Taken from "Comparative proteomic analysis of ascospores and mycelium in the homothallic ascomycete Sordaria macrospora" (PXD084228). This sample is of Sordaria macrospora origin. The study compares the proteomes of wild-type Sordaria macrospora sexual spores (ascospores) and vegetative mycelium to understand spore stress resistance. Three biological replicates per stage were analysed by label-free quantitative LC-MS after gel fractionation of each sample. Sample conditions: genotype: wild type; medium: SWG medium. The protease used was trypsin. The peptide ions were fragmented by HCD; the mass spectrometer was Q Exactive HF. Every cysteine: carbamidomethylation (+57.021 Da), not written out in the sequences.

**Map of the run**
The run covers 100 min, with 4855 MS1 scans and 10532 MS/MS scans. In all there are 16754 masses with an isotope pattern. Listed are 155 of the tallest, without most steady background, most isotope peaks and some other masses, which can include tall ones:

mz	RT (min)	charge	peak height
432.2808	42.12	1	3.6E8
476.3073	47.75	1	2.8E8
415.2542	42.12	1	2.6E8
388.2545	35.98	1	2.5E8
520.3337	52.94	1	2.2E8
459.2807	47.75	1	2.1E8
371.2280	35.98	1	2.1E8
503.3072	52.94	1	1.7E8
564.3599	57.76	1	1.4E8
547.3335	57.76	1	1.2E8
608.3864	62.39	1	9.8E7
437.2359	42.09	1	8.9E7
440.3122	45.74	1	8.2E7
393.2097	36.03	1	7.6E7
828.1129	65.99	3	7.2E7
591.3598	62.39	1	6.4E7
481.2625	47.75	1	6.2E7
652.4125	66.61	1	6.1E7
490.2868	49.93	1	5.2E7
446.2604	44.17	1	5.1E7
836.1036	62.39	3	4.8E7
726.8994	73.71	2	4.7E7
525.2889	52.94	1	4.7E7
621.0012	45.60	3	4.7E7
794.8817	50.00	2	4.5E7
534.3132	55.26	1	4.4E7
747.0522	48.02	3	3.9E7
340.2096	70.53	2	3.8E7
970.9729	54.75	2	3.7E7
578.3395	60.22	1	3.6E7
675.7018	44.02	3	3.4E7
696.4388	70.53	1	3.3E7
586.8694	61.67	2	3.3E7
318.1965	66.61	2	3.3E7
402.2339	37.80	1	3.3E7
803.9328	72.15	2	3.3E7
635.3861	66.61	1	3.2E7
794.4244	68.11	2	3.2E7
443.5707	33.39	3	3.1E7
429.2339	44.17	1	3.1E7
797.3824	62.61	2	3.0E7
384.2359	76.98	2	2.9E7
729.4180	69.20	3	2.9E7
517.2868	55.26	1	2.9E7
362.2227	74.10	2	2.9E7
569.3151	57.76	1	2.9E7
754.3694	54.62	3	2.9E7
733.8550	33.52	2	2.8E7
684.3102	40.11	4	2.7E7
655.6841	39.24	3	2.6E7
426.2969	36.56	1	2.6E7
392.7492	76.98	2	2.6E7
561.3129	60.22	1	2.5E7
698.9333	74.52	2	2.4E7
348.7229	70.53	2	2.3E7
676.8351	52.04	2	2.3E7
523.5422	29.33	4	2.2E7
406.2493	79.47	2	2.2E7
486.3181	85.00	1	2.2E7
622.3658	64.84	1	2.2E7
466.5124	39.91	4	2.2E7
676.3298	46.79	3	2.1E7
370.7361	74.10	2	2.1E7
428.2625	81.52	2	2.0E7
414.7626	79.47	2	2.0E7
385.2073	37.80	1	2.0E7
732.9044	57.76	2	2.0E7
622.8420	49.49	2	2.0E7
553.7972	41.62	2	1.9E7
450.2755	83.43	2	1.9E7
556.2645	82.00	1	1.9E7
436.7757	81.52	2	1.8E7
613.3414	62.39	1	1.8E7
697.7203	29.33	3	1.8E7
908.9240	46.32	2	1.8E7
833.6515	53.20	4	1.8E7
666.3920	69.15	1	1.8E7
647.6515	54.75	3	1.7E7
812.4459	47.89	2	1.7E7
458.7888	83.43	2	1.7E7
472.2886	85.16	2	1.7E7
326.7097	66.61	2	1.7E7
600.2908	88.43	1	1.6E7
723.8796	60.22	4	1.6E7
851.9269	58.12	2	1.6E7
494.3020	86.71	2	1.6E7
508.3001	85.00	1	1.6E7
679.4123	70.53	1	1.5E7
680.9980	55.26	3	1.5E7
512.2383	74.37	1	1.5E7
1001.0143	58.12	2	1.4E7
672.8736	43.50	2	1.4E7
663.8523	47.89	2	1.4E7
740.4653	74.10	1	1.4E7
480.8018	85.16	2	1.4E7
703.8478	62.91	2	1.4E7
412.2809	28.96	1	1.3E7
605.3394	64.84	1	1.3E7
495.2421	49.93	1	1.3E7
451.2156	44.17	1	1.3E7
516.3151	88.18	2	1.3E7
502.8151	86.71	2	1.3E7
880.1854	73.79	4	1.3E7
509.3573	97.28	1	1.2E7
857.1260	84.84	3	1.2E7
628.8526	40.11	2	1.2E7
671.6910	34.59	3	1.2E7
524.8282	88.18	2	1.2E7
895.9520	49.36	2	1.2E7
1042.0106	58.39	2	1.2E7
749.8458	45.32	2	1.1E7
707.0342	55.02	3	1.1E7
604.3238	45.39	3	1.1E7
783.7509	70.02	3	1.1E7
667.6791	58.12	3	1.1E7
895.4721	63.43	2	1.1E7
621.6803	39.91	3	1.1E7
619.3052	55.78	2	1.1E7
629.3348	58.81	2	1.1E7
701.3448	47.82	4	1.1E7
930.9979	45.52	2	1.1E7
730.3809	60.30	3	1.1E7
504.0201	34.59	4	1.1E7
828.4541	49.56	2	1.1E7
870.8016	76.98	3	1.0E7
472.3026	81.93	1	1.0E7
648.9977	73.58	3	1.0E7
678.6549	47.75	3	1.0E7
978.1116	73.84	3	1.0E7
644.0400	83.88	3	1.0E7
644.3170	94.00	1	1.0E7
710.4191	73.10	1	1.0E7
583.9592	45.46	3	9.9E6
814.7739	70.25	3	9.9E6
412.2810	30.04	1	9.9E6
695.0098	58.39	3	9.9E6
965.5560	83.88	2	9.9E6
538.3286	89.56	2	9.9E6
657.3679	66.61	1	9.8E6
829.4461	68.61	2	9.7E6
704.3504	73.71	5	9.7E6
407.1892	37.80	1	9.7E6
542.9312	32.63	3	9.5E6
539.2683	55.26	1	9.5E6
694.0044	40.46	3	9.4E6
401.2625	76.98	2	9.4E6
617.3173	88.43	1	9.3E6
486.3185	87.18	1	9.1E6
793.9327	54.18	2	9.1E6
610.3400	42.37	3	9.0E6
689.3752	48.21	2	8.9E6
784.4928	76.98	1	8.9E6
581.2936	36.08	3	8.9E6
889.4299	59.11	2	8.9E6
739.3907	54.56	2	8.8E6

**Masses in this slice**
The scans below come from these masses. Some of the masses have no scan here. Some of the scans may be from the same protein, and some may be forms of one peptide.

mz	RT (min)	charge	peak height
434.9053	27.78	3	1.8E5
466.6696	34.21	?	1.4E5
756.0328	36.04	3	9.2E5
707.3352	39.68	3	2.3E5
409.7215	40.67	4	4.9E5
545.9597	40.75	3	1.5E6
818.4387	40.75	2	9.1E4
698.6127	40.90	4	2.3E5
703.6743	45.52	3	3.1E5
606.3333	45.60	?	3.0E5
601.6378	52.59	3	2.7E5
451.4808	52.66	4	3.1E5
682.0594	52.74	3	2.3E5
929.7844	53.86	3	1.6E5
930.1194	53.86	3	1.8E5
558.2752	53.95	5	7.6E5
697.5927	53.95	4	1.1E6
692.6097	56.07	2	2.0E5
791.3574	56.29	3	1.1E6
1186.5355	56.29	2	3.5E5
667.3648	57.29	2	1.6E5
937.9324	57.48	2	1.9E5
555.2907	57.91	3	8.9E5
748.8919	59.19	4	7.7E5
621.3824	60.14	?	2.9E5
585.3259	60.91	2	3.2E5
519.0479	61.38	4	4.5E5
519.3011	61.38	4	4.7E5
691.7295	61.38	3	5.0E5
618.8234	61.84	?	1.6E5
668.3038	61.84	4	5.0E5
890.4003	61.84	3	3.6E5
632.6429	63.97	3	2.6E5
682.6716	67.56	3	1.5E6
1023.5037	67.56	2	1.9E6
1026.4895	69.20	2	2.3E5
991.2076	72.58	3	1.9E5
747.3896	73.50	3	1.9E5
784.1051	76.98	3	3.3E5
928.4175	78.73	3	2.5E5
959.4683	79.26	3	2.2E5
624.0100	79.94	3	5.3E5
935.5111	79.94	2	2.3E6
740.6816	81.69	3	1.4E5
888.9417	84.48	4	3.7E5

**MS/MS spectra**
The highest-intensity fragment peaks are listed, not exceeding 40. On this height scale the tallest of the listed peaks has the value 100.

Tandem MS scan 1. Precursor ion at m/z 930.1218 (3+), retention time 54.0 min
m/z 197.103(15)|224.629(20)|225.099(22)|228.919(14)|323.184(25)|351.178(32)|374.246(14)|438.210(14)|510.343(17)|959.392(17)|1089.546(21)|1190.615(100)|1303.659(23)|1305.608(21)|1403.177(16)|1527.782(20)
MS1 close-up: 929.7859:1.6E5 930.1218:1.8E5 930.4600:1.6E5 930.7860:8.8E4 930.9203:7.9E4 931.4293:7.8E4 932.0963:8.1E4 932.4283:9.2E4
ID: AAAHSCDVFTTVSHITAYESEHLLK as its M+1 isotope
Certainty: 0.90
Other candidates: -
Annotation:
- 1190.615: y10
- 351.178: b4
- 323.184: a4
- 225.099: internal HS
- 1089.546: y9
- 1527.782: y13
- 959.392: b9
- 510.343: y4
- 197.103: internal HS-CO
- 438.210: b5

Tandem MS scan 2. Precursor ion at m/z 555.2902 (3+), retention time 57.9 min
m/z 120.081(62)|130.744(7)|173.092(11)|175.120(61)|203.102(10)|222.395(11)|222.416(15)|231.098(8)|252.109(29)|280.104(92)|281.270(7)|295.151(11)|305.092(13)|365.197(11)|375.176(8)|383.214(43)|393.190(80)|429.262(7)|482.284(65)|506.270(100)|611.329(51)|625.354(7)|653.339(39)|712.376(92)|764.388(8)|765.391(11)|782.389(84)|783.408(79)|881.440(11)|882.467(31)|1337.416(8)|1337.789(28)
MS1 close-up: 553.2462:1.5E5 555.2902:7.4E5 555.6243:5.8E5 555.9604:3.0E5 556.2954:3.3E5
ID: (+27.99)-NHLLFEVATEVAHR
Certainty: 0.85
Other candidates: another sequence or form - 0.15
Annotation:
- 506.270: b4
- 712.376: y6
- 280.104: b2
- 782.389: b6
- 393.190: b3
- 783.408: y7
- 482.284: y4
- 120.081: imm. F
- 175.120: y1
- 611.329: y5
- 383.214: y3
- 653.339: b5
- 882.467: y8
- 252.109: a2
- 295.151: y2-NH3
- 365.197: a3
- 881.440: b7
- 173.092: internal AT
- 765.391: y7-H2O
- 203.102: internal TE-CO
- 375.176: b3-H2O
- 231.098: internal TE

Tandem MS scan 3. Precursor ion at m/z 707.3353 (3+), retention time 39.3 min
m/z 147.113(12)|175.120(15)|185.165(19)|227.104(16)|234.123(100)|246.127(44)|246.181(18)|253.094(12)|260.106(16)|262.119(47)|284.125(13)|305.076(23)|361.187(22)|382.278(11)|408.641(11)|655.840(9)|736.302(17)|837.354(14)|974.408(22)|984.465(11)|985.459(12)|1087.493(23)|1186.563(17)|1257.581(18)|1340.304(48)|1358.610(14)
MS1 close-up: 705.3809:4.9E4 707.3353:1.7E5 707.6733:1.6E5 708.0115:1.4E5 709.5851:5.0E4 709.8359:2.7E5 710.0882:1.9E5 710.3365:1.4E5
ID: NFVCLQTAVLHTTCNGER
Certainty: 0.90
Other candidates: -
Annotation:
- 234.123: a2
- 262.119: b2
- 1087.493: y9
- 974.408: y8
- 361.187: b3
- 736.302: y6
- 1186.563: y10
- 260.106: internal VC
- 175.120: y1
- 837.354: y7

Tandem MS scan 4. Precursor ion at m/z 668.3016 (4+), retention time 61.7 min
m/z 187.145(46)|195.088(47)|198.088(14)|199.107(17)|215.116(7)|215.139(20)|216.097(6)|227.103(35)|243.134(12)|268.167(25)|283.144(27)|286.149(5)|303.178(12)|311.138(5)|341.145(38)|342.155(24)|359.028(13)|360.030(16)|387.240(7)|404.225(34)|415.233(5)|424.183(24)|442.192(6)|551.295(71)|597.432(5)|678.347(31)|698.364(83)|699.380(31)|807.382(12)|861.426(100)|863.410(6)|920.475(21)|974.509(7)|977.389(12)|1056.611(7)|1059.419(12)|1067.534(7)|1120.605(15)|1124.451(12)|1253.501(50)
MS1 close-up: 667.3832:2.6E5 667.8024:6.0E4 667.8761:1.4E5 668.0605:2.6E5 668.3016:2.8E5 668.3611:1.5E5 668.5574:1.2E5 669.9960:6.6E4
ID: GHFYGHYDFEPEN(+0.98)TLYFFTAGR as its M+1 isotope
Certainty: 0.65
Other candidates: GHFYGHYDFEPENTLYFFTAGR as its M+2 isotope - 0.25
A deamidated peptide is hard to tell from a heavier isotope of the unmodified one.
Annotation under the best match:
- 861.426: y7
- 698.364: y6
- 551.295: y5
- 1253.501: b10
- 195.088: b2
- 187.145: internal TL-CO
- 341.145: b6-H2O^2
- 227.103: internal EP
- 404.225: y4
- 283.144: internal FY-CO
- 342.155: b3
- 215.139: internal TL
- 199.107: internal EP-CO
- 1124.451: b9
- 977.389: b8
- 303.178: y3
- 215.116: y2-NH3
- 974.509: y8
- 311.138: internal FY
- 286.149: y3-NH3

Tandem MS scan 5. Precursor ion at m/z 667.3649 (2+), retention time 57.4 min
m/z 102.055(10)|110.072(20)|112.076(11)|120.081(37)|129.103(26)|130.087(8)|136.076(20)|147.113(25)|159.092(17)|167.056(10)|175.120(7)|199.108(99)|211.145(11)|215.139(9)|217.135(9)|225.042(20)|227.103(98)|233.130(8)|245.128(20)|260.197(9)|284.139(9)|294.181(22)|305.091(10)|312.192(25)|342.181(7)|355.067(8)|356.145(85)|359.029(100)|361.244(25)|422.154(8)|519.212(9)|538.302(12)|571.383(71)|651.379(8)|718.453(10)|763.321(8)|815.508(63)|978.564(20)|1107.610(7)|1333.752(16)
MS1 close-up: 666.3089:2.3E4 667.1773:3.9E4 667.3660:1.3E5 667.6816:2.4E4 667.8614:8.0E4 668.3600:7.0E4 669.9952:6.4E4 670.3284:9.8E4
ID: PEEYPFPLTLK
Certainty: 0.90
Other candidates: -
Annotation:
- 199.108: a2
- 227.103: b2
- 356.145: b3
- 571.383: y5
- 815.508: y7
- 120.081: imm. F
- 129.103: y1-H2O
- 312.192: internal PLT
- 147.113: y1
- 361.244: y3
- 294.181: internal PLT-H2O
- 978.564: y8
- 136.076: imm. Y
- 245.128: internal PF
- 211.145: internal PL
- 718.453: y6
- 102.055: imm. E
- 217.135: internal PF-CO
- 260.197: y2
- 215.139: internal LT
- 519.212: b4
- 130.087: y1-NH3
- 422.154: internal EEY
- 763.321: b6
- 1107.610: y9
- 342.181: internal PFP

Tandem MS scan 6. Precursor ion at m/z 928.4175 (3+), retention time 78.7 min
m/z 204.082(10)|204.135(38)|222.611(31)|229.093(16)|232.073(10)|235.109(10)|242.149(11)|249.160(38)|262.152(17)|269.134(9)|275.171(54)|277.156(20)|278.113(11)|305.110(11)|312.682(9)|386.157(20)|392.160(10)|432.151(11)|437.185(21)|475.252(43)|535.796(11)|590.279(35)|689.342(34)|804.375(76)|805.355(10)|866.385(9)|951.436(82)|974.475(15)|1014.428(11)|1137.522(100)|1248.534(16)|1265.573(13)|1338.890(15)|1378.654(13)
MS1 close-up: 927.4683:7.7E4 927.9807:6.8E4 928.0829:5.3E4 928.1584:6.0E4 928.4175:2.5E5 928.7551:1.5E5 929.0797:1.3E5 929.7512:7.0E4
ID: YLCAGSVDFYN(+0.98)NLQWFDVDAEAGK
Certainty: 0.35
Other candidates: YLCAGSVDFYNN(+0.98)LQWFDVDAEAGK - 0.30; YLCAGSVDFYNNLQWFDVDAEAGK as its M+1 isotope - 0.25
A deamidated peptide is hard to tell from a heavier isotope of the unmodified one.
Annotation under the best match:
- 1137.522: y10
- 951.436: y9
- 804.375: y8
- 275.171: y3
- 475.252: y5
- 249.160: a2
- 204.135: y2
- 590.279: y6
- 689.342: y7
- 437.185: b3
- 277.156: b2
- 1248.534: y11-NH3
- 1378.654: y12
- 1265.573: y11
- 242.149: internal LQ
- 204.082: internal CA-CO
- 232.073: internal CA
- 866.385: b8

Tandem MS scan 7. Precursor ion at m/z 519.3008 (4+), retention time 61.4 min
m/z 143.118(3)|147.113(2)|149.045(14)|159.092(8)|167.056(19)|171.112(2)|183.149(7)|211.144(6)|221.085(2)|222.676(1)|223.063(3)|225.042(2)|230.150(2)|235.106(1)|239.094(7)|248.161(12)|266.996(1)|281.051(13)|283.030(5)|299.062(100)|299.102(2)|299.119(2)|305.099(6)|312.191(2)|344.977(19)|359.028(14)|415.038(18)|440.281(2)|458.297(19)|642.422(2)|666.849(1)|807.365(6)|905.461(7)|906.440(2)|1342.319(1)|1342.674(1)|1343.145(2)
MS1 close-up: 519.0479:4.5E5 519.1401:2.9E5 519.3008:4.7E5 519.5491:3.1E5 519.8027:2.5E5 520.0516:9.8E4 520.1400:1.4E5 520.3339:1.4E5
ID: AVIAHFHEWLAGVALPLTK as its M+1 isotope
Certainty: 0.90
Other candidates: -
Annotation:
- 458.297: y4
- 248.161: y2
- 159.092: imm. W
- 905.461: b8
- 143.118: a2
- 440.281: y4-H2O
- 147.113: y1
- 642.422: y6
- 171.112: b2
- 230.150: y2-H2O
- 666.849: b12^2

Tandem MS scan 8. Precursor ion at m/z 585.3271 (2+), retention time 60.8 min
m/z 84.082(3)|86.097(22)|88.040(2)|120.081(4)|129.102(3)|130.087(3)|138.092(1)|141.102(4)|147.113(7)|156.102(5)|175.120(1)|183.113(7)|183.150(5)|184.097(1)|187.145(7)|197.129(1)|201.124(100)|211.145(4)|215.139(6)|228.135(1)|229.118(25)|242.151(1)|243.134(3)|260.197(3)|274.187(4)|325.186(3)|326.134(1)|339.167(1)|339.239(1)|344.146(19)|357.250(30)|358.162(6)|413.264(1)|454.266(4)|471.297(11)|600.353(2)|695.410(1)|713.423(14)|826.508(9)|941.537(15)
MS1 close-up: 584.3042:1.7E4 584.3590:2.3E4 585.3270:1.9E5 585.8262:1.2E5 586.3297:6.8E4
ID: DLDLEINPLK
Certainty: 0.99
Other candidates: -
Annotation:
- 201.124: a2
- 357.250: y3
- 229.118: b2
- 86.097: imm. L/I
- 344.146: b3
- 941.537: y8
- 713.423: y6
- 471.297: y4
- 826.508: y7
- 147.113: y1
- 358.162: internal DLE
- 215.139: internal LE-CO
- 183.150: internal PL-CO
- 454.266: y4-NH3
- 211.145: internal PL
- 84.082: imm. K-NH3
- 130.087: y1-NH3
- 243.134: internal LE
- 325.186: internal INP
- 260.197: y2
- 129.102: y1-H2O
- 88.040: a1
- 695.410: y6-H2O
- 228.135: internal IN
- 339.239: y3-H2O
- 326.134: b3-H2O

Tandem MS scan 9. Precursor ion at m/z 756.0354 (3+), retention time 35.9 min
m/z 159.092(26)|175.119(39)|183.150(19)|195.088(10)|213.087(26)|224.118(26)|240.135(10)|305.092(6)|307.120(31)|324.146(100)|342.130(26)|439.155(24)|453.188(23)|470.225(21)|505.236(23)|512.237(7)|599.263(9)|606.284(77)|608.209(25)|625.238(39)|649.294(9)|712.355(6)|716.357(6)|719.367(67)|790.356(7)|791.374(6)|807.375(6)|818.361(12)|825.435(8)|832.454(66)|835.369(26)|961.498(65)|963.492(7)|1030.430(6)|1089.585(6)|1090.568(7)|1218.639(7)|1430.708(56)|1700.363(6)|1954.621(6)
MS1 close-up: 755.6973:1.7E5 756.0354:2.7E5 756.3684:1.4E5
ID: WHEGDPLPDEKELITSQDR as its M+1 isotope
Certainty: 0.99
Other candidates: -
Annotation:
- 324.146: b2
- 606.284: y5
- 719.367: y6
- 832.454: y7
- 961.498: y8
- 1430.708: y12
- 625.238: b5
- 175.119: y1
- 159.092: imm. W
- 835.369: b7
- 213.087: internal DP
- 342.130: internal PDE
- 439.155: internal HEGD
- 505.236: y4
- 453.188: b3
- 470.225: internal PDEK
- 599.263: internal PDEKE
- 1218.639: y10
- 1089.585: y9
- 712.355: internal PDEKEL
- 807.375: a7

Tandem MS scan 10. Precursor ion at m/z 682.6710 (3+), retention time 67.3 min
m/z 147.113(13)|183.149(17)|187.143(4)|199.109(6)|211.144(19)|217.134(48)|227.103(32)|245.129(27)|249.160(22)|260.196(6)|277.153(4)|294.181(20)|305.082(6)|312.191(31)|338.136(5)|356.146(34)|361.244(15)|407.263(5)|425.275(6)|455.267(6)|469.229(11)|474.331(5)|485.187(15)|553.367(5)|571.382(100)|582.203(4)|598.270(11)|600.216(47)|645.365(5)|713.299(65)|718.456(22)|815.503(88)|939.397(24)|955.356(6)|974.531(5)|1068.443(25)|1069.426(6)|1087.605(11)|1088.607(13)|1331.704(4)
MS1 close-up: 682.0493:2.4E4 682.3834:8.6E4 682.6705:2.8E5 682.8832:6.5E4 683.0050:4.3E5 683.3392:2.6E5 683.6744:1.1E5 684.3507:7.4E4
Relative to scan 5, this peptide measures about 712.28 Da heavier. The peaks in common include scan 5's y1, y2, y3, y5, y6 and y7. Shifted by that mass: scan 5's b2 to 939.397 (b8 here), b3 to 1068.443 (b9 here).
ID: LPEEEDPEEYPFPLTLK
Certainty: 0.99
Other candidates: -
Annotation:
- 571.382: y5
- 815.503: y7
- 713.299: b6
- 217.134: internal PF-CO
- 600.216: internal PEEED
- 356.146: internal PEE
- 227.103: internal PE
- 312.191: a3
- 245.129: internal PF
- 1068.443: b9
- 939.397: b8
- 718.456: y6
- 211.144: b2
- 183.149: a2
- 361.244: y3
- 485.187: internal PEEE
- 147.113: y1
- 469.229: b4
- 598.270: b5
- 260.196: y2
- 425.275: internal PLTL
- 199.109: internal PE-CO
- 455.267: internal PFPL
- 338.136: internal PEE-H2O
- 474.331: y4
- 553.367: y5-H2O

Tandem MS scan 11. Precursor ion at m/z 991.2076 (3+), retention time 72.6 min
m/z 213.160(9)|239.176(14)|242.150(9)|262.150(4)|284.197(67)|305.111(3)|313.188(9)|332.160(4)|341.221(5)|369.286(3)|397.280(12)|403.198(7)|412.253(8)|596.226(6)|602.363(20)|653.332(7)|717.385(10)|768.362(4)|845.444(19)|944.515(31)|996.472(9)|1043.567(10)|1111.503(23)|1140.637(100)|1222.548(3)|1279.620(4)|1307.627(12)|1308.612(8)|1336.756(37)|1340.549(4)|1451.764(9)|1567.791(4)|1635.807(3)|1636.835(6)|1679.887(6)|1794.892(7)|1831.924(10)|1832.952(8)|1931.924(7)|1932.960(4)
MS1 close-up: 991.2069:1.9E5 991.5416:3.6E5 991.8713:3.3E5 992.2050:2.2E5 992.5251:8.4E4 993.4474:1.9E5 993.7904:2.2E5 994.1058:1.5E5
ID: ALVIQPYAALHDLDDPVPVVQDQVISR
Certainty: 0.99
Other candidates: -
Annotation:
- 1140.637: y10
- 284.197: b3
- 1336.756: y12
- 944.515: y8
- 602.363: y5
- 845.444: y7
- 397.280: b4
- 717.385: y6
- 1043.567: y9
- 1831.924: b17
- 213.160: internal LV
- 1451.764: y13
- 242.150: internal IQ
- 403.198: internal PYAA
- 1794.892: y16
- 1679.887: y15
- 332.160: internal PYA
- 262.150: y2
- 369.286: a4
- 1635.807: b15

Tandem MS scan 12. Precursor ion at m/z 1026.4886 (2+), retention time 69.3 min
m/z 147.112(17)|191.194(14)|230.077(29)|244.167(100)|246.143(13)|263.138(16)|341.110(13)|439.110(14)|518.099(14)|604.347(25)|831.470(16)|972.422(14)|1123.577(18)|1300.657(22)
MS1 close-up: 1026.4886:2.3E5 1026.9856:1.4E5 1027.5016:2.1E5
ID: DNQDDLDLEYVQFNVPK
Certainty: 0.90
Other candidates: -
Annotation:
- 244.167: y2
- 230.077: b2
- 604.347: y5
- 1123.577: y9
- 147.112: y1
- 263.138: internal YV
- 831.470: y7
- 341.110: b3-NH3

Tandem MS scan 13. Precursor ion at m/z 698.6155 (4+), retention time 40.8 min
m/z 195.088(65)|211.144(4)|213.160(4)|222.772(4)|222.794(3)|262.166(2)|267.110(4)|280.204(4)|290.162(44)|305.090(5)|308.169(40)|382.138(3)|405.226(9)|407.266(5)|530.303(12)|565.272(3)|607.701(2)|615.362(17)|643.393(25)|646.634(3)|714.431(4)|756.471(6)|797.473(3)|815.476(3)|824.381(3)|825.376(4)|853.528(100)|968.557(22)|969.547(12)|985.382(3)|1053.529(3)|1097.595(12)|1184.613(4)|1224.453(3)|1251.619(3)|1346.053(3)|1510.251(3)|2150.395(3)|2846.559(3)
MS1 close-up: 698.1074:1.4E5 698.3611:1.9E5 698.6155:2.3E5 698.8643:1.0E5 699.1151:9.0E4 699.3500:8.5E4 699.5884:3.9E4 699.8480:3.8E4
ID: HGLPPIVTHNM(+15.99)LNDHEDPILNQIR as its M+2 isotope
Certainty: 0.95
Other candidates: -
Annotation:
- 853.528: y7
- 195.088: b2
- 290.162: b3-H2O
- 308.169: b3
- 643.393: y5
- 968.557: y8
- 615.362: b6
- 530.303: y4
- 1097.595: y9
- 405.226: b4
- 756.471: y6
- 407.266: internal PPIV
- 211.144: internal LP
- 714.431: b7
- 1184.613: y20-NH3^2
- 267.110: internal HE
- 213.160: internal IV
- 382.138: internal DHE
- 815.476: b8
- 797.473: b8-H2O
- 1251.619: b22^2

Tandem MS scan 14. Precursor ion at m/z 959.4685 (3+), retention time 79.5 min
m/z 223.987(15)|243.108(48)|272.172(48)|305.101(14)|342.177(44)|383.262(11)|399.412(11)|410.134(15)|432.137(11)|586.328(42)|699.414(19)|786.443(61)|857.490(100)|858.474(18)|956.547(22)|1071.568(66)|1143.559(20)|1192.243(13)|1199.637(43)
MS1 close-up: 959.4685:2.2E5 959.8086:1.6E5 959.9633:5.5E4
ID: NQVSIDM(+15.99)FLFSSQYQDVASLSNLPR as its M+1 isotope
Certainty: 0.75
Other candidates: NQVSIDM(+15.99)FLFSSQ(+0.98)YQDVASLSNLPR - 0.10
A deamidated peptide is hard to tell from a heavier isotope of the unmodified one.
Annotation under the best match:
- 857.490: y8
- 1071.568: y10
- 786.443: y7
- 272.172: y2
- 243.108: b2
- 342.177: b3
- 1199.637: y11
- 586.328: y5
- 956.547: y9
- 699.414: y6
- 410.134: internal DM(+15.99)F

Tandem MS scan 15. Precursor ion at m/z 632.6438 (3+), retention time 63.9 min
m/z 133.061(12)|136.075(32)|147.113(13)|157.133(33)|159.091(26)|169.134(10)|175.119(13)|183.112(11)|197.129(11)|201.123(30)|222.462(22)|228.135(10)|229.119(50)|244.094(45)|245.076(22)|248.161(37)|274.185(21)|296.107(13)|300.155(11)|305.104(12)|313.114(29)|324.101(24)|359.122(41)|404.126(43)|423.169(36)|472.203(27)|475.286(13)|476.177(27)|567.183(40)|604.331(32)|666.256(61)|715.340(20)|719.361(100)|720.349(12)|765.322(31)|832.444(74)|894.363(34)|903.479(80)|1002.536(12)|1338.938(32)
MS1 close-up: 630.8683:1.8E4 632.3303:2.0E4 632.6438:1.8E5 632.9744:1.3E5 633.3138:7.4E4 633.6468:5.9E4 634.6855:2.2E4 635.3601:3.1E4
ID: DQCYVVEVAIDENLTK
Certainty: 0.99
Other candidates: -
Annotation:
- 719.361: y6
- 903.479: y8
- 832.444: y7
- 666.256: b5
- 229.119: internal VE
- 244.094: b2
- 404.126: b3
- 359.122: internal DEN
- 567.183: b4
- 248.161: y2
- 423.169: internal CYV
- 894.363: b7
- 604.331: y5
- 136.075: imm. Y
- 765.322: b6
- 201.123: internal VE-CO
- 472.203: internal IDEN
- 324.101: internal CY
- 245.076: internal DE
- 296.107: internal CY-CO
- 475.286: y4
- 147.113: y1
- 1002.536: y9
- 300.155: internal EVA
- 228.135: internal NL

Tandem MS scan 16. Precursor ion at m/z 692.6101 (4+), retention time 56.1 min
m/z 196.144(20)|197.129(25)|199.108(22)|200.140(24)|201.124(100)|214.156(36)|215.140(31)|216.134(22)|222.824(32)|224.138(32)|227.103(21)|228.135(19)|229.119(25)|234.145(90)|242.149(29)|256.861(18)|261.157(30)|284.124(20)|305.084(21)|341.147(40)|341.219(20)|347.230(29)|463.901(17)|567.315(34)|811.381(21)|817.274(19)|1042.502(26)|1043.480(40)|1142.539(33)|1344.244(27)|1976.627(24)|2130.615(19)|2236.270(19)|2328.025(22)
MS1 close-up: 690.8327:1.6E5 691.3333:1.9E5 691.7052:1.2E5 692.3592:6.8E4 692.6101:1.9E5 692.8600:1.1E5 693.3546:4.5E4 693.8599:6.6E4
ID: DLKPENILLHQSGHIM(+15.99)LSDFDLSK as its M+1 isotope
Certainty: 0.55
Other candidates: another sequence or form - 0.45
Annotation:
- 201.124: a2
- 234.145: y2
- 341.147: internal PEN
- 567.315: internal PENIL
- 347.230: y3
- 229.119: b2
- 216.134: y2-H2O
- 811.381: y7
- 341.219: internal NIL

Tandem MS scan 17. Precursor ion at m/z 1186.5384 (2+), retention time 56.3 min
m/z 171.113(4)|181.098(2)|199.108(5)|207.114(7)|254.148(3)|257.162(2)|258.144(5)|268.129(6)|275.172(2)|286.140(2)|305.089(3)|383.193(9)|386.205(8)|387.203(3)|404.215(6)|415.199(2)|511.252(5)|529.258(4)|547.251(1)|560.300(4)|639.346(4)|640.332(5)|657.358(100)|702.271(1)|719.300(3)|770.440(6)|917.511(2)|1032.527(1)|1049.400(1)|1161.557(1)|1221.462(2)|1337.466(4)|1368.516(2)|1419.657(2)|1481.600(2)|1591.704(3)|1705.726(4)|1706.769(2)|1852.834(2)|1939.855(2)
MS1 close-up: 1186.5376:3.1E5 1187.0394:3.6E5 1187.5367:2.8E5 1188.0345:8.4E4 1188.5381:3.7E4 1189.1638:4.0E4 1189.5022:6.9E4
ID: AYPTSFNGDEEEDFIPGVEQK
Certainty: 0.99
Other candidates: -
Annotation:
- 657.358: y6
- 383.193: internal PGVE
- 386.205: y3-H2O
- 207.114: a2
- 268.129: internal PTS-H2O
- 404.215: y3
- 770.440: y7
- 199.108: internal PT
- 258.144: y2-NH3
- 640.332: y6-NH3
- 511.252: internal PGVEQ
- 171.113: internal PT-CO
- 639.346: y6-H2O
- 1705.726: y15
- 560.300: y5
- 1591.704: y14
- 254.148: internal PGV
- 917.511: y8
- 286.140: internal PTS
- 257.162: y2-H2O
- 275.172: y2
- 1939.855: y17
- 1419.657: y12
- 1852.834: y16
- 415.199: b4-H2O
- 181.098: internal PT-H2O
- 547.251: internal PTSFN
- 1161.557: y10
- 1032.527: y9

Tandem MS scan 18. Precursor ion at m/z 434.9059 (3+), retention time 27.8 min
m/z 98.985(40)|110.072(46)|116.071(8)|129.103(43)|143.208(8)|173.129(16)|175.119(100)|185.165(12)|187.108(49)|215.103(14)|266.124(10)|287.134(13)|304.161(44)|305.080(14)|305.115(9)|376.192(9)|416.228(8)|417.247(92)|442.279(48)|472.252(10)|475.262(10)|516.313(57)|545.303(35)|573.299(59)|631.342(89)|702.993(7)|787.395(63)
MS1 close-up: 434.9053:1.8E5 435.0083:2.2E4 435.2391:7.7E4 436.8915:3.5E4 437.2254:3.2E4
ID: SLRDTVDVIER
Certainty: 0.99
Other candidates: -
Annotation:
- 175.119: y1
- 417.247: y3
- 631.342: y5
- 787.395: b7
- 573.299: b5
- 516.313: y4
- 187.108: internal VD-CO
- 304.161: y2
- 545.303: a5
- 173.129: a2
- 215.103: internal VD
- 287.134: y2-NH3
- 472.252: b4
- 416.228: y7^2

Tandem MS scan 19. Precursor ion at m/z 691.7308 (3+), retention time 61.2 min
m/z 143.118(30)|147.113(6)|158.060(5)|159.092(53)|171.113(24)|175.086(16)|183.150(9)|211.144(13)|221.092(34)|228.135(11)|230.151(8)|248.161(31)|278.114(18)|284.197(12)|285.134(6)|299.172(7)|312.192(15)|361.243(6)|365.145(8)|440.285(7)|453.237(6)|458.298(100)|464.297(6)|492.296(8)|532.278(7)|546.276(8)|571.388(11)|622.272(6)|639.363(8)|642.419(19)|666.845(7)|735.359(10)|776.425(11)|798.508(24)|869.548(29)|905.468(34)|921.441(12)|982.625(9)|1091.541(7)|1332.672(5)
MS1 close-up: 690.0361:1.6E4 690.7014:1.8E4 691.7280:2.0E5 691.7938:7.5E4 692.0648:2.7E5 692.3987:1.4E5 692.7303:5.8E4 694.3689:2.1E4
ID: AVIAHFHEWLAGVALPLTK
Certainty: 0.99
Other candidates: -
Annotation:
- 458.298: y4
- 159.092: imm. W
- 905.468: b8
- 248.161: y2
- 143.118: a2
- 869.548: y9
- 798.508: y8
- 171.113: b2
- 642.419: y6
- 312.192: internal PLT
- 211.144: internal LP
- 284.197: b3
- 571.388: y5
- 228.135: internal AGV
- 776.425: b7
- 183.150: internal LP-CO
- 982.625: y10
- 639.363: b6
- 546.276: b9^2
- 230.151: y2-H2O
- 492.296: b5
- 440.285: y4-H2O
- 666.845: b12^2
- 1091.541: b9
- 299.172: internal AGVA
- 285.134: internal HF
- 147.113: y1
- 453.237: b8^2
- 464.297: a5
- 361.243: y3
- 1332.672: b12

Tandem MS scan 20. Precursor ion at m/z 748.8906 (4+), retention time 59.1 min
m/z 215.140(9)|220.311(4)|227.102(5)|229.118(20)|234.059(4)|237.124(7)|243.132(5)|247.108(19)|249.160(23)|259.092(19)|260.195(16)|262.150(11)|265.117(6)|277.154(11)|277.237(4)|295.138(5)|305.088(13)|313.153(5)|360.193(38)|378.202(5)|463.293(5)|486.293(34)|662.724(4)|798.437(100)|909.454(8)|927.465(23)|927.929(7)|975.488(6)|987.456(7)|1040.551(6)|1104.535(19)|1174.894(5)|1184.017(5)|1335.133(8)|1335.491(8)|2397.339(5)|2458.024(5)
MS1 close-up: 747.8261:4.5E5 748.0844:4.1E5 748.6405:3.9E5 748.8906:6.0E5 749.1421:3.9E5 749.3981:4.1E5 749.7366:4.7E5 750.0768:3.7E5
ID: YTLIGPLNHQSAAVEVEELEPTNPELK as its M+1 isotope
Certainty: 0.80
Other candidates: YTLIGPLN(+0.98)HQSAAVEVEELEPTNPELK - 0.05
A deamidated peptide is hard to tell from a heavier isotope of the unmodified one.
Annotation under the best match:
- 798.437: y7
- 360.193: b3-H2O
- 486.293: y4
- 927.465: y8
- 229.118: internal VE
- 259.092: internal EE
- 247.108: b2-H2O
- 260.195: y2
- 215.140: internal TL
- 909.454: y8-H2O
- 237.124: a2
- 1040.551: y9
- 265.117: b2
- 243.132: internal EL
- 227.102: internal EP
- 378.202: b3

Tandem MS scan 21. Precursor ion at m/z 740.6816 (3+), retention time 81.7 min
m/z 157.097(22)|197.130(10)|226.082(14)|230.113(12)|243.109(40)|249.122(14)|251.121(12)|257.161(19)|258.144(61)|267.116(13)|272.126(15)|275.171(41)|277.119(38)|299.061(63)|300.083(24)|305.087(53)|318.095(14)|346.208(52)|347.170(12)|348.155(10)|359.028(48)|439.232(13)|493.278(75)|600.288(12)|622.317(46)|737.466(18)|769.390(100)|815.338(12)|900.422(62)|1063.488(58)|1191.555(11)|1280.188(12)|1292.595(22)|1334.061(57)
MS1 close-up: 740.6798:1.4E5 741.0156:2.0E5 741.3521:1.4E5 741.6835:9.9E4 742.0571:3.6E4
ID: GVDDSVNQLTQYMFEFAQK
Certainty: 0.99
Other candidates: -
Annotation:
- 769.390: y6
- 493.278: y4
- 900.422: y7
- 258.144: y2-NH3
- 1063.488: y8
- 346.208: y3
- 622.317: y5
- 275.171: y2
- 243.109: internal NQ
- 277.119: internal FE
- 300.083: internal DDS-H2O
- 1292.595: y10
- 157.097: b2
- 257.161: y2-H2O
- 272.126: b3
- 318.095: internal DDS
- 249.122: internal FE-CO
- 230.113: internal TQ
- 815.338: b8
- 347.170: internal FAQ
- 1191.555: y9
- 348.155: internal EFA

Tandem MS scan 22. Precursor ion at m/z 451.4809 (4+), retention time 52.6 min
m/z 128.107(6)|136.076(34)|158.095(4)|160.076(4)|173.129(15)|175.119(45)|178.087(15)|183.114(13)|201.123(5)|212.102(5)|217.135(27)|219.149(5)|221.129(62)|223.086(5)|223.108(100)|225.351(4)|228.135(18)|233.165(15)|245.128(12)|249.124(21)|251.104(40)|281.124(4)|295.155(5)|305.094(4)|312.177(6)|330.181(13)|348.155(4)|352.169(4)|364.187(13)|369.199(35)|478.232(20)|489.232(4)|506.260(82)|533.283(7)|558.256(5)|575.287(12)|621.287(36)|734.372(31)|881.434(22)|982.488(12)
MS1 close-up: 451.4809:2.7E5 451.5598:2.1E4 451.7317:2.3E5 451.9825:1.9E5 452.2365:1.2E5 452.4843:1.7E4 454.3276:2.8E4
ID: SYINPFVTFLDHGHR
Certainty: 0.99
Other candidates: -
Annotation:
- 223.108: a2
- 506.260: y4
- 221.129: internal TF-CO
- 175.119: y1
- 251.104: b2
- 621.287: y5
- 369.199: y3
- 136.076: imm. Y
- 734.372: y6
- 217.135: internal PF-CO
- 881.434: y7
- 249.124: internal TF
- 478.232: b4
- 228.135: internal IN
- 173.129: internal VT-CO
- 183.114: internal VT-H2O
- 364.187: b3
- 575.287: b5
- 982.488: y8
- 245.128: internal PF
- 312.177: y2
- 201.123: internal VT
- 558.256: b5-NH3
- 212.102: internal NP
- 295.155: y2-NH3
- 352.169: y3-NH3
- 158.095: y1-NH3
- 489.232: y4-NH3

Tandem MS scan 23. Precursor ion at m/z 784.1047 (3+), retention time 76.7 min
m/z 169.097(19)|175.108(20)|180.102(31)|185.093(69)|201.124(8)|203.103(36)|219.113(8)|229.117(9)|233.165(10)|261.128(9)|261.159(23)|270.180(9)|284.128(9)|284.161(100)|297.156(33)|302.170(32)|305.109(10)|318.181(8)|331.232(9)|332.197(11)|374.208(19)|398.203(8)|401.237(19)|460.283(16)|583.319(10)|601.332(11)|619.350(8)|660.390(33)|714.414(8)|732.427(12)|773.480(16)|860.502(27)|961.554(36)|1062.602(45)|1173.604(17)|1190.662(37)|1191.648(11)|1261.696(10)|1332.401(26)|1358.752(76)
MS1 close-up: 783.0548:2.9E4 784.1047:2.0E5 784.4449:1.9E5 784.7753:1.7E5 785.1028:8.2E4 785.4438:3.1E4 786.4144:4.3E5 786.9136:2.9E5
ID: TTVVAFIIM(+15.99)PAQTTSLTVEALK
Certainty: 0.99
Other candidates: -
Annotation:
- 284.161: b3-H2O
- 1358.752: y13
- 185.093: b2-H2O
- 1062.602: y10
- 1190.662: y11
- 203.103: b2
- 961.554: y9
- 660.390: y6
- 297.156: internal PAQ
- 302.170: b3
- 860.502: y8
- 261.159: internal FI
- 175.108: a2
- 169.097: internal PA
- 374.208: internal IIM(+15.99)
- 401.237: b4
- 773.480: y7
- 732.427: b7
- 332.197: internal AFI
- 601.332: b6-H2O
- 1261.696: y12
- 233.165: internal FI-CO
- 270.180: internal VVA
- 261.128: internal IM(+15.99)
- 331.232: y3
- 229.117: internal VE
- 619.350: b6
- 201.124: internal TV
- 398.203: internal PAQT
- 219.113: internal AF
- 714.414: b7-H2O
- 318.181: internal VAF

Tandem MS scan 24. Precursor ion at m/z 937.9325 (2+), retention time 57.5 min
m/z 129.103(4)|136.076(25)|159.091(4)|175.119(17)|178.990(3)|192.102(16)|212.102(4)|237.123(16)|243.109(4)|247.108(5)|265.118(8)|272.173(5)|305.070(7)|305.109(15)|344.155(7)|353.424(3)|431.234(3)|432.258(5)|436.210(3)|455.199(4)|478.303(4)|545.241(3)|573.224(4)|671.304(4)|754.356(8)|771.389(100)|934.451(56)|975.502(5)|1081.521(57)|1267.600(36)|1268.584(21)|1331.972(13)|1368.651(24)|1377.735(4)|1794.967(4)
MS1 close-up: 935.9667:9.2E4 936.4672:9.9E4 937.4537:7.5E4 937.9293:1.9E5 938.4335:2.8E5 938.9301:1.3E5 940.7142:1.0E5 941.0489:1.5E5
ID: YTGGQTWFYPGWNAAR
Certainty: 0.99
Other candidates: -
Annotation:
- 771.389: y7
- 1081.521: y9
- 934.451: y8
- 1267.600: y10
- 136.076: imm. Y
- 1368.651: y11
- 175.119: y1
- 237.123: a2
- 754.356: y7-NH3
- 265.118: b2
- 344.155: internal TGGQ
- 247.108: b2-H2O
- 243.109: internal GGQ
- 159.091: imm. W
- 431.234: y4

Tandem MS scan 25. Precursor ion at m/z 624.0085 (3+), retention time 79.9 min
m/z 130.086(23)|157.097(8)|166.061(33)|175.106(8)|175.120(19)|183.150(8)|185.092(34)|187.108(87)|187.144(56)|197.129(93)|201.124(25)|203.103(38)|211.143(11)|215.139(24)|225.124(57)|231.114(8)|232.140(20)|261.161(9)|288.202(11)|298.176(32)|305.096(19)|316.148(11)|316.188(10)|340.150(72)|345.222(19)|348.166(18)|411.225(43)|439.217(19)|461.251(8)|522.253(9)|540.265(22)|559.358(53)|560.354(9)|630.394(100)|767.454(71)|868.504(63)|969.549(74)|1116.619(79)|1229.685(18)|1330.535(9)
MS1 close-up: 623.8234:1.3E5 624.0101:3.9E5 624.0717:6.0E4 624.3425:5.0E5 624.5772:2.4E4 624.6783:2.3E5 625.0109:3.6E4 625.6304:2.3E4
ID: (-17.03)-QIDVTTIFTTHATLLGR
Certainty: 0.99
Other candidates: -
Annotation:
- 630.394: y6
- 197.129: a2
- 1116.619: y10
- 969.549: y9
- 340.150: b3
- 767.454: y7
- 868.504: y8
- 225.124: b2
- 187.144: internal TI-CO
- 559.358: y5
- 411.225: a4
- 203.103: internal TT
- 185.092: internal TT-H2O
- 298.176: internal TTI-H2O
- 201.124: internal VT
- 215.139: internal TI
- 540.265: b5
- 232.140: y2
- 175.120: y1
- 439.217: b4
- 345.222: y3
- 316.188: internal TTI
- 522.253: b5-H2O
- 261.161: internal IF

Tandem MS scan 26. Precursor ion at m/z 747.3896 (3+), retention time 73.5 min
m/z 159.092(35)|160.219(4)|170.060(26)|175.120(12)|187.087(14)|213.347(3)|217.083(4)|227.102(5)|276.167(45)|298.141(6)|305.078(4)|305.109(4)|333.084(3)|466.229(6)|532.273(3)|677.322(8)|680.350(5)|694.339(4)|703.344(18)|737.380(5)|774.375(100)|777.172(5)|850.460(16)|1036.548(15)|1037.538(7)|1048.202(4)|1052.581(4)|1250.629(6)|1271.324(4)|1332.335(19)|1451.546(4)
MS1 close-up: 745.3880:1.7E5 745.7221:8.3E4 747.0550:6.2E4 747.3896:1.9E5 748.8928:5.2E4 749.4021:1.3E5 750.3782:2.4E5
ID: LPDGPVTGLWVDTLPGAGTDTR as its M+2 isotope
Certainty: 0.90
Other candidates: -
Annotation:
- 774.375: y8
- 276.167: y2
- 159.092: imm. W
- 850.460: b9
- 1036.548: b10
- 175.120: y1
- 677.322: y7
- 1250.629: b12
- 466.229: internal PDGPV
- 737.380: b8
- 680.350: b7
- 217.083: internal DT

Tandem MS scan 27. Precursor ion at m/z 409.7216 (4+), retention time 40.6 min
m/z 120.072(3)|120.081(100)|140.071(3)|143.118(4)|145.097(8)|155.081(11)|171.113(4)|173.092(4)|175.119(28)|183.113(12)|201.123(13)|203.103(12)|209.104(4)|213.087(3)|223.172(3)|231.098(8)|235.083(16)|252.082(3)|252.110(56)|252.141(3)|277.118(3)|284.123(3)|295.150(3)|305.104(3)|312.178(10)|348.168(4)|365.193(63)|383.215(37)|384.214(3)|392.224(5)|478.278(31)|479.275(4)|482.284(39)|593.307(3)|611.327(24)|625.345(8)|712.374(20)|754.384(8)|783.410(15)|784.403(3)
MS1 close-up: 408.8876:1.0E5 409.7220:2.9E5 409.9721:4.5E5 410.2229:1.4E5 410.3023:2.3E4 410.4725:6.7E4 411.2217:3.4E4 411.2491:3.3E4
Compared with scan 2, this peptide measures about 27.99 Da lighter. Recurring here: scan 2's y1, y3, y4, y5, y6 and y7. Shifted by that mass: scan 2's b2 to 252.110, b3 to 365.193, b4 to 478.278, b5 to 625.345, b6 to 754.384.
ID: NHLLFEVATEVAHR
Certainty: 0.99
Other candidates: -
Annotation:
- 120.081: imm. F
- 365.193: b3
- 252.110: b2
- 482.284: y4
- 383.215: y3
- 478.278: b4
- 175.119: y1
- 611.327: y5
- 712.374: y6
- 235.083: b2-NH3
- 783.410: y7
- 203.103: internal TE-CO
- 155.081: internal AT-H2O
- 312.178: y2
- 231.098: internal TE
- 625.345: b5
- 754.384: b6
- 145.097: internal AT-CO
- 143.118: internal VA-CO
- 348.168: b3-NH3
- 209.104: internal AH
- 173.092: internal AT
- 171.113: internal VA
- 277.118: internal FE
- 295.150: y2-NH3
- 213.087: internal TE-H2O

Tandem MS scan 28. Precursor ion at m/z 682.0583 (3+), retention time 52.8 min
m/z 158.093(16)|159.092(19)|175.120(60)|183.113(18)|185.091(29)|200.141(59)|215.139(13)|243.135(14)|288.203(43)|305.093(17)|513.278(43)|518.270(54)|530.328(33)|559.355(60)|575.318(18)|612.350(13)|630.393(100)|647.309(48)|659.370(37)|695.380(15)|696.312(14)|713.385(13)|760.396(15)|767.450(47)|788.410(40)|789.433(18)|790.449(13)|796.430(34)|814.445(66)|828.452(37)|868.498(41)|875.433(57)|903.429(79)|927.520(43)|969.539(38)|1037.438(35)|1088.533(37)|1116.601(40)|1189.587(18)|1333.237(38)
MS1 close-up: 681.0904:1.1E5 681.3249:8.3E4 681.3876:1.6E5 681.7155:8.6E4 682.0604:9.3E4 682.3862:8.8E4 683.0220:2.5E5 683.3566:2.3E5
ID: RQIDVTTIFTTHATLLGR as its M+1 isotope
Certainty: 0.99
Other candidates: -
Annotation:
- 630.393: y6
- 814.445: b7
- 175.120: y1
- 559.355: y5
- 767.450: y7
- 927.520: b8
- 513.278: b4
- 868.498: y8
- 1116.601: y10
- 969.539: y9
- 796.430: b7-H2O
- 158.093: y1-NH3
- 695.380: b6-H2O
- 612.350: b5
- 215.139: internal TI
- 713.385: b6

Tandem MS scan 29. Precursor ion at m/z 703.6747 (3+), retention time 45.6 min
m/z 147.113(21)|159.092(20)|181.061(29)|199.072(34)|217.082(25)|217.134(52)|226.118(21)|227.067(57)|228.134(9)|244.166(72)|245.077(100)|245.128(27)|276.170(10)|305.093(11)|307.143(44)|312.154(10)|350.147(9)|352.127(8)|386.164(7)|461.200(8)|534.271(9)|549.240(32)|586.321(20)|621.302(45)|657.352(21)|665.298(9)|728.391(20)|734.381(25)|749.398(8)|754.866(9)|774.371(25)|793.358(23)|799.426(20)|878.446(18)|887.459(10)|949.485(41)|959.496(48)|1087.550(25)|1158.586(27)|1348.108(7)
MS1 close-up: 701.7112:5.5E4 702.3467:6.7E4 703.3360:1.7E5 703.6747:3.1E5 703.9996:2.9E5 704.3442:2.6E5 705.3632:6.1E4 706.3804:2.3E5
ID: EDIPFPDHAGAPQISNLCK
Certainty: 0.99
Other candidates: -
Annotation:
- 245.077: b2
- 227.067: b2-H2O
- 217.134: internal PF-CO
- 959.496: y8
- 621.302: y5
- 307.143: y2
- 549.240: internal PDHAGA
- 1158.586: y11
- 245.128: internal PF
- 217.082: a2
- 1087.550: y10
- 734.381: y6
- 147.113: y1
- 226.118: internal PQ
- 228.134: internal NL
- 350.147: internal PDH
- 534.271: y4

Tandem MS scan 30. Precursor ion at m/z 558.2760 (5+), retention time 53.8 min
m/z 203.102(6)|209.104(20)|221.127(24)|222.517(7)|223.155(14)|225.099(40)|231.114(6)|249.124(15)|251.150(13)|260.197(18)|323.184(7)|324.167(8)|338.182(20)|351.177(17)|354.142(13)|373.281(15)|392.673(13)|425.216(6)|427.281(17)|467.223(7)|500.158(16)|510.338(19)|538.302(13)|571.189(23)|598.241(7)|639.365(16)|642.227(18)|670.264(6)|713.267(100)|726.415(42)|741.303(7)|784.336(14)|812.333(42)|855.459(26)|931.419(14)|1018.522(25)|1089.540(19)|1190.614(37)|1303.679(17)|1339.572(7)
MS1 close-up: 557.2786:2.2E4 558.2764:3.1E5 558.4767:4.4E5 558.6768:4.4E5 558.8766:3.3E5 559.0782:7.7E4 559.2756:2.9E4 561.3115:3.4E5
ID: AAAHSCDVFTTVSHITAYESEHLLK
Certainty: 0.99
Other candidates: -
Annotation:
- 713.267: b7
- 812.333: b8
- 726.415: y6
- 225.099: internal HS
- 1190.614: y10
- 855.459: y7
- 1018.522: y8
- 221.127: internal FT-CO
- 338.182: internal SHI
- 209.104: internal AH
- 510.338: y4
- 260.197: y2
- 1303.679: y11
- 351.177: b4
- 500.158: internal HSCD
- 249.124: internal FT
- 373.281: y3
- 223.155: internal HI-CO
- 784.336: a8
- 354.142: internal SEH
- 251.150: internal HI
- 324.167: internal VSH
- 467.223: internal SEHL
- 598.241: b6
- 323.184: a4
- 425.216: internal TVSH
- 231.114: internal FT-H2O
- 203.102: internal TT

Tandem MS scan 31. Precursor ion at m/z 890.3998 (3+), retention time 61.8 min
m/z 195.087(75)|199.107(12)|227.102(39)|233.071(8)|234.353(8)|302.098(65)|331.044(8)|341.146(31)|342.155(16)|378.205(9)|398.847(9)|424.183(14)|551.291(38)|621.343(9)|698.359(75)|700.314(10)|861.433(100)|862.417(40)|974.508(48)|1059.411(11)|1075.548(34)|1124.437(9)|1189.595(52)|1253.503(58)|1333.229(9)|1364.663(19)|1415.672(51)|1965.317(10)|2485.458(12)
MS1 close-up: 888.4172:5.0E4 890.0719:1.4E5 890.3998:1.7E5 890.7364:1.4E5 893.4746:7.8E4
ID: GHFYGHYDFEPENTLYFFTAGR as its M+1 isotope
Certainty: 0.90
Other candidates: -
Annotation:
- 861.433: y7
- 698.359: y6
- 195.087: b2
- 1253.503: b10
- 1189.595: y10
- 1415.672: y12
- 974.508: y8
- 227.102: internal EP
- 551.291: y5
- 1075.548: y9
- 341.146: b6-H2O^2
- 342.155: b3
- 199.107: internal EP-CO
- 1124.437: b9

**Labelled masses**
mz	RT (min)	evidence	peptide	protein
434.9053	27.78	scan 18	SLRDTVDVIER	Glycogen [starch] synthase (A0A8S8ZZL8)
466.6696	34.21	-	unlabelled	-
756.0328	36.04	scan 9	WHEGDPLPDEKELITSQDR as its M+1 isotope	Glycogen [starch] synthase (A0A8S8ZZL8)
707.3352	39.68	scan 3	NFVCLQTAVLHTTCNGER	Protein transport protein SEC24 (A0A8S8ZGI0)
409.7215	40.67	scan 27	NHLLFEVATEVAHR	Glycogen [starch] synthase (A0A8S8ZZL8)
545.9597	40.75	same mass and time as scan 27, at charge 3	NHLLFEVATEVAHR	Glycogen [starch] synthase (A0A8S8ZZL8)
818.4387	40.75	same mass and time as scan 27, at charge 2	NHLLFEVATEVAHR	Glycogen [starch] synthase (A0A8S8ZZL8)
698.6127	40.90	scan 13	HGLPPIVTHNM(+15.99)LNDHEDPILNQIR as its M+2 isotope	Glycogen [starch] synthase (A0A8S8ZZL8)
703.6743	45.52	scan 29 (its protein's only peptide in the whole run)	EDIPFPDHAGAPQISNLCK	non-specific serine/threonine protein kinase (A0A8S8ZI17) (rests on one peptide)
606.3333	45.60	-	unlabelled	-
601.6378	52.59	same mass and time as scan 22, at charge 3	SYINPFVTFLDHGHR	Protein transport protein SEC24 (A0A8S8ZGI0)
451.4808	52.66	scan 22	SYINPFVTFLDHGHR	Protein transport protein SEC24 (A0A8S8ZGI0)
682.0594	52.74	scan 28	RQIDVTTIFTTHATLLGR as its M+1 isotope	Glycogen [starch] synthase (A0A8S8ZZL8)
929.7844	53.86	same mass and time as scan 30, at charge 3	AAAHSCDVFTTVSHITAYESEHLLK	Glycogen [starch] synthase (A0A8S8ZZL8)
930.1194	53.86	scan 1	AAAHSCDVFTTVSHITAYESEHLLK as its M+1 isotope	Glycogen [starch] synthase (A0A8S8ZZL8)
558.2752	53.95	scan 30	AAAHSCDVFTTVSHITAYESEHLLK	Glycogen [starch] synthase (A0A8S8ZZL8)
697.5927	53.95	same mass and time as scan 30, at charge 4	AAAHSCDVFTTVSHITAYESEHLLK	Glycogen [starch] synthase (A0A8S8ZZL8)
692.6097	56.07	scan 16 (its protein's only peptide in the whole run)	DLKPENILLHQSGHIM(+15.99)LSDFDLSK as its M+1 isotope (uncertain)	non-specific serine/threonine protein kinase (A0A8S8ZI17), if the peptide is right (rests on one peptide)
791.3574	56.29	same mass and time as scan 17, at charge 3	AYPTSFNGDEEEDFIPGVEQK	Glycogen [starch] synthase (A0A8S8ZZL8)
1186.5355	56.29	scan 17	AYPTSFNGDEEEDFIPGVEQK	Glycogen [starch] synthase (A0A8S8ZZL8)
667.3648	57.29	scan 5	PEEYPFPLTLK	Glycogen [starch] synthase (A0A8S8ZZL8)
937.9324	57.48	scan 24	YTGGQTWFYPGWNAAR	Protein transport protein SEC24 (A0A8S8ZGI0)
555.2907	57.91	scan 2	(+27.99)-NHLLFEVATEVAHR	Glycogen [starch] synthase (A0A8S8ZZL8)
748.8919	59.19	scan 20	YTLIGPLNHQSAAVEVEELEPTNPELK as its M+1 isotope (uncertain)	Glycogen [starch] synthase (A0A8S8ZZL8)
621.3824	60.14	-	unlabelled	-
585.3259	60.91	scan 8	DLDLEINPLK	Ras-GAP domain-containing protein (A0A8S8ZC67)
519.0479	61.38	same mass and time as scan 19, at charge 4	AVIAHFHEWLAGVALPLTK	Glycogen [starch] synthase (A0A8S8ZZL8)
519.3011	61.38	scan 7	AVIAHFHEWLAGVALPLTK as its M+1 isotope	Glycogen [starch] synthase (A0A8S8ZZL8)
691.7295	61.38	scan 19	AVIAHFHEWLAGVALPLTK	Glycogen [starch] synthase (A0A8S8ZZL8)
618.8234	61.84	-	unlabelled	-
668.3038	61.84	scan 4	GHFYGHYDFEPEN(+0.98)TLYFFTAGR as its M+1 isotope (uncertain)	Glycogen [starch] synthase (A0A8S8ZZL8)
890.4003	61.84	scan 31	GHFYGHYDFEPENTLYFFTAGR as its M+1 isotope	Glycogen [starch] synthase (A0A8S8ZZL8)
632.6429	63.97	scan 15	DQCYVVEVAIDENLTK	Protein transport protein SEC24 (A0A8S8ZGI0)
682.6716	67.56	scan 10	LPEEEDPEEYPFPLTLK	Glycogen [starch] synthase (A0A8S8ZZL8)
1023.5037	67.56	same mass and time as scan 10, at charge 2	LPEEEDPEEYPFPLTLK	Glycogen [starch] synthase (A0A8S8ZZL8)
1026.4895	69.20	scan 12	DNQDDLDLEYVQFNVPK	Ras-GAP domain-containing protein (A0A8S8ZC67)
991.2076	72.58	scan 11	ALVIQPYAALHDLDDPVPVVQDQVISR	Protein transport protein SEC24 (A0A8S8ZGI0)
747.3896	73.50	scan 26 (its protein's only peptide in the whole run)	LPDGPVTGLWVDTLPGAGTDTR as its M+2 isotope	Pep3/Vps18/deep orange domain-containing protein (A0A8S8ZDY3) (rests on one peptide)
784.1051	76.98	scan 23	TTVVAFIIM(+15.99)PAQTTSLTVEALK	Glycogen [starch] synthase (A0A8S8ZZL8)
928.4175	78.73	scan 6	YLCAGSVDFYN(+0.98)NLQWFDVDAEAGK (uncertain)	Glycogen [starch] synthase (A0A8S8ZZL8)
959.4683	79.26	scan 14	NQVSIDM(+15.99)FLFSSQYQDVASLSNLPR as its M+1 isotope (uncertain)	Protein transport protein SEC24 (A0A8S8ZGI0)
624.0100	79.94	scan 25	(-17.03)-QIDVTTIFTTHATLLGR	Glycogen [starch] synthase (A0A8S8ZZL8)
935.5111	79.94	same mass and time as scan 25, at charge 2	(-17.03)-QIDVTTIFTTHATLLGR	Glycogen [starch] synthase (A0A8S8ZZL8)
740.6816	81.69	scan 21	GVDDSVNQLTQYMFEFAQK	Glycogen [starch] synthase (A0A8S8ZZL8)
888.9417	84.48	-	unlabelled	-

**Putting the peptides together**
- Scans 1, 2, 4, 5, 6, 7, 9, 10, 13, 17, 18, 19, 20, 21, 23, 25, 27, 28, 30 and 31: 16 peptides of Glycogen [starch] synthase (SMACR_06646, A0A8S8ZZL8). These scans cover residues 13-26, 49-75, 160-178, 180-221, 233-257, 296-317, 346-367, 374-384, 397-415, 428-451, 549-567, 606-626 and 669-685 of its 707 residues.
- Scans 3, 11, 14, 15, 22 and 24: 6 peptides of Protein transport protein SEC24 (SMACR_03493, A0A8S8ZGI0). These scans cover residues 241-267, 273-287, 526-566 and 624-657 of its 944 residues.
- Scans 8 and 12: 2 peptides of Ras-GAP domain-containing protein (SMACR_06397, A0A8S8ZC67). These scans cover residues 251-260 and 749-765 of its 780 residues.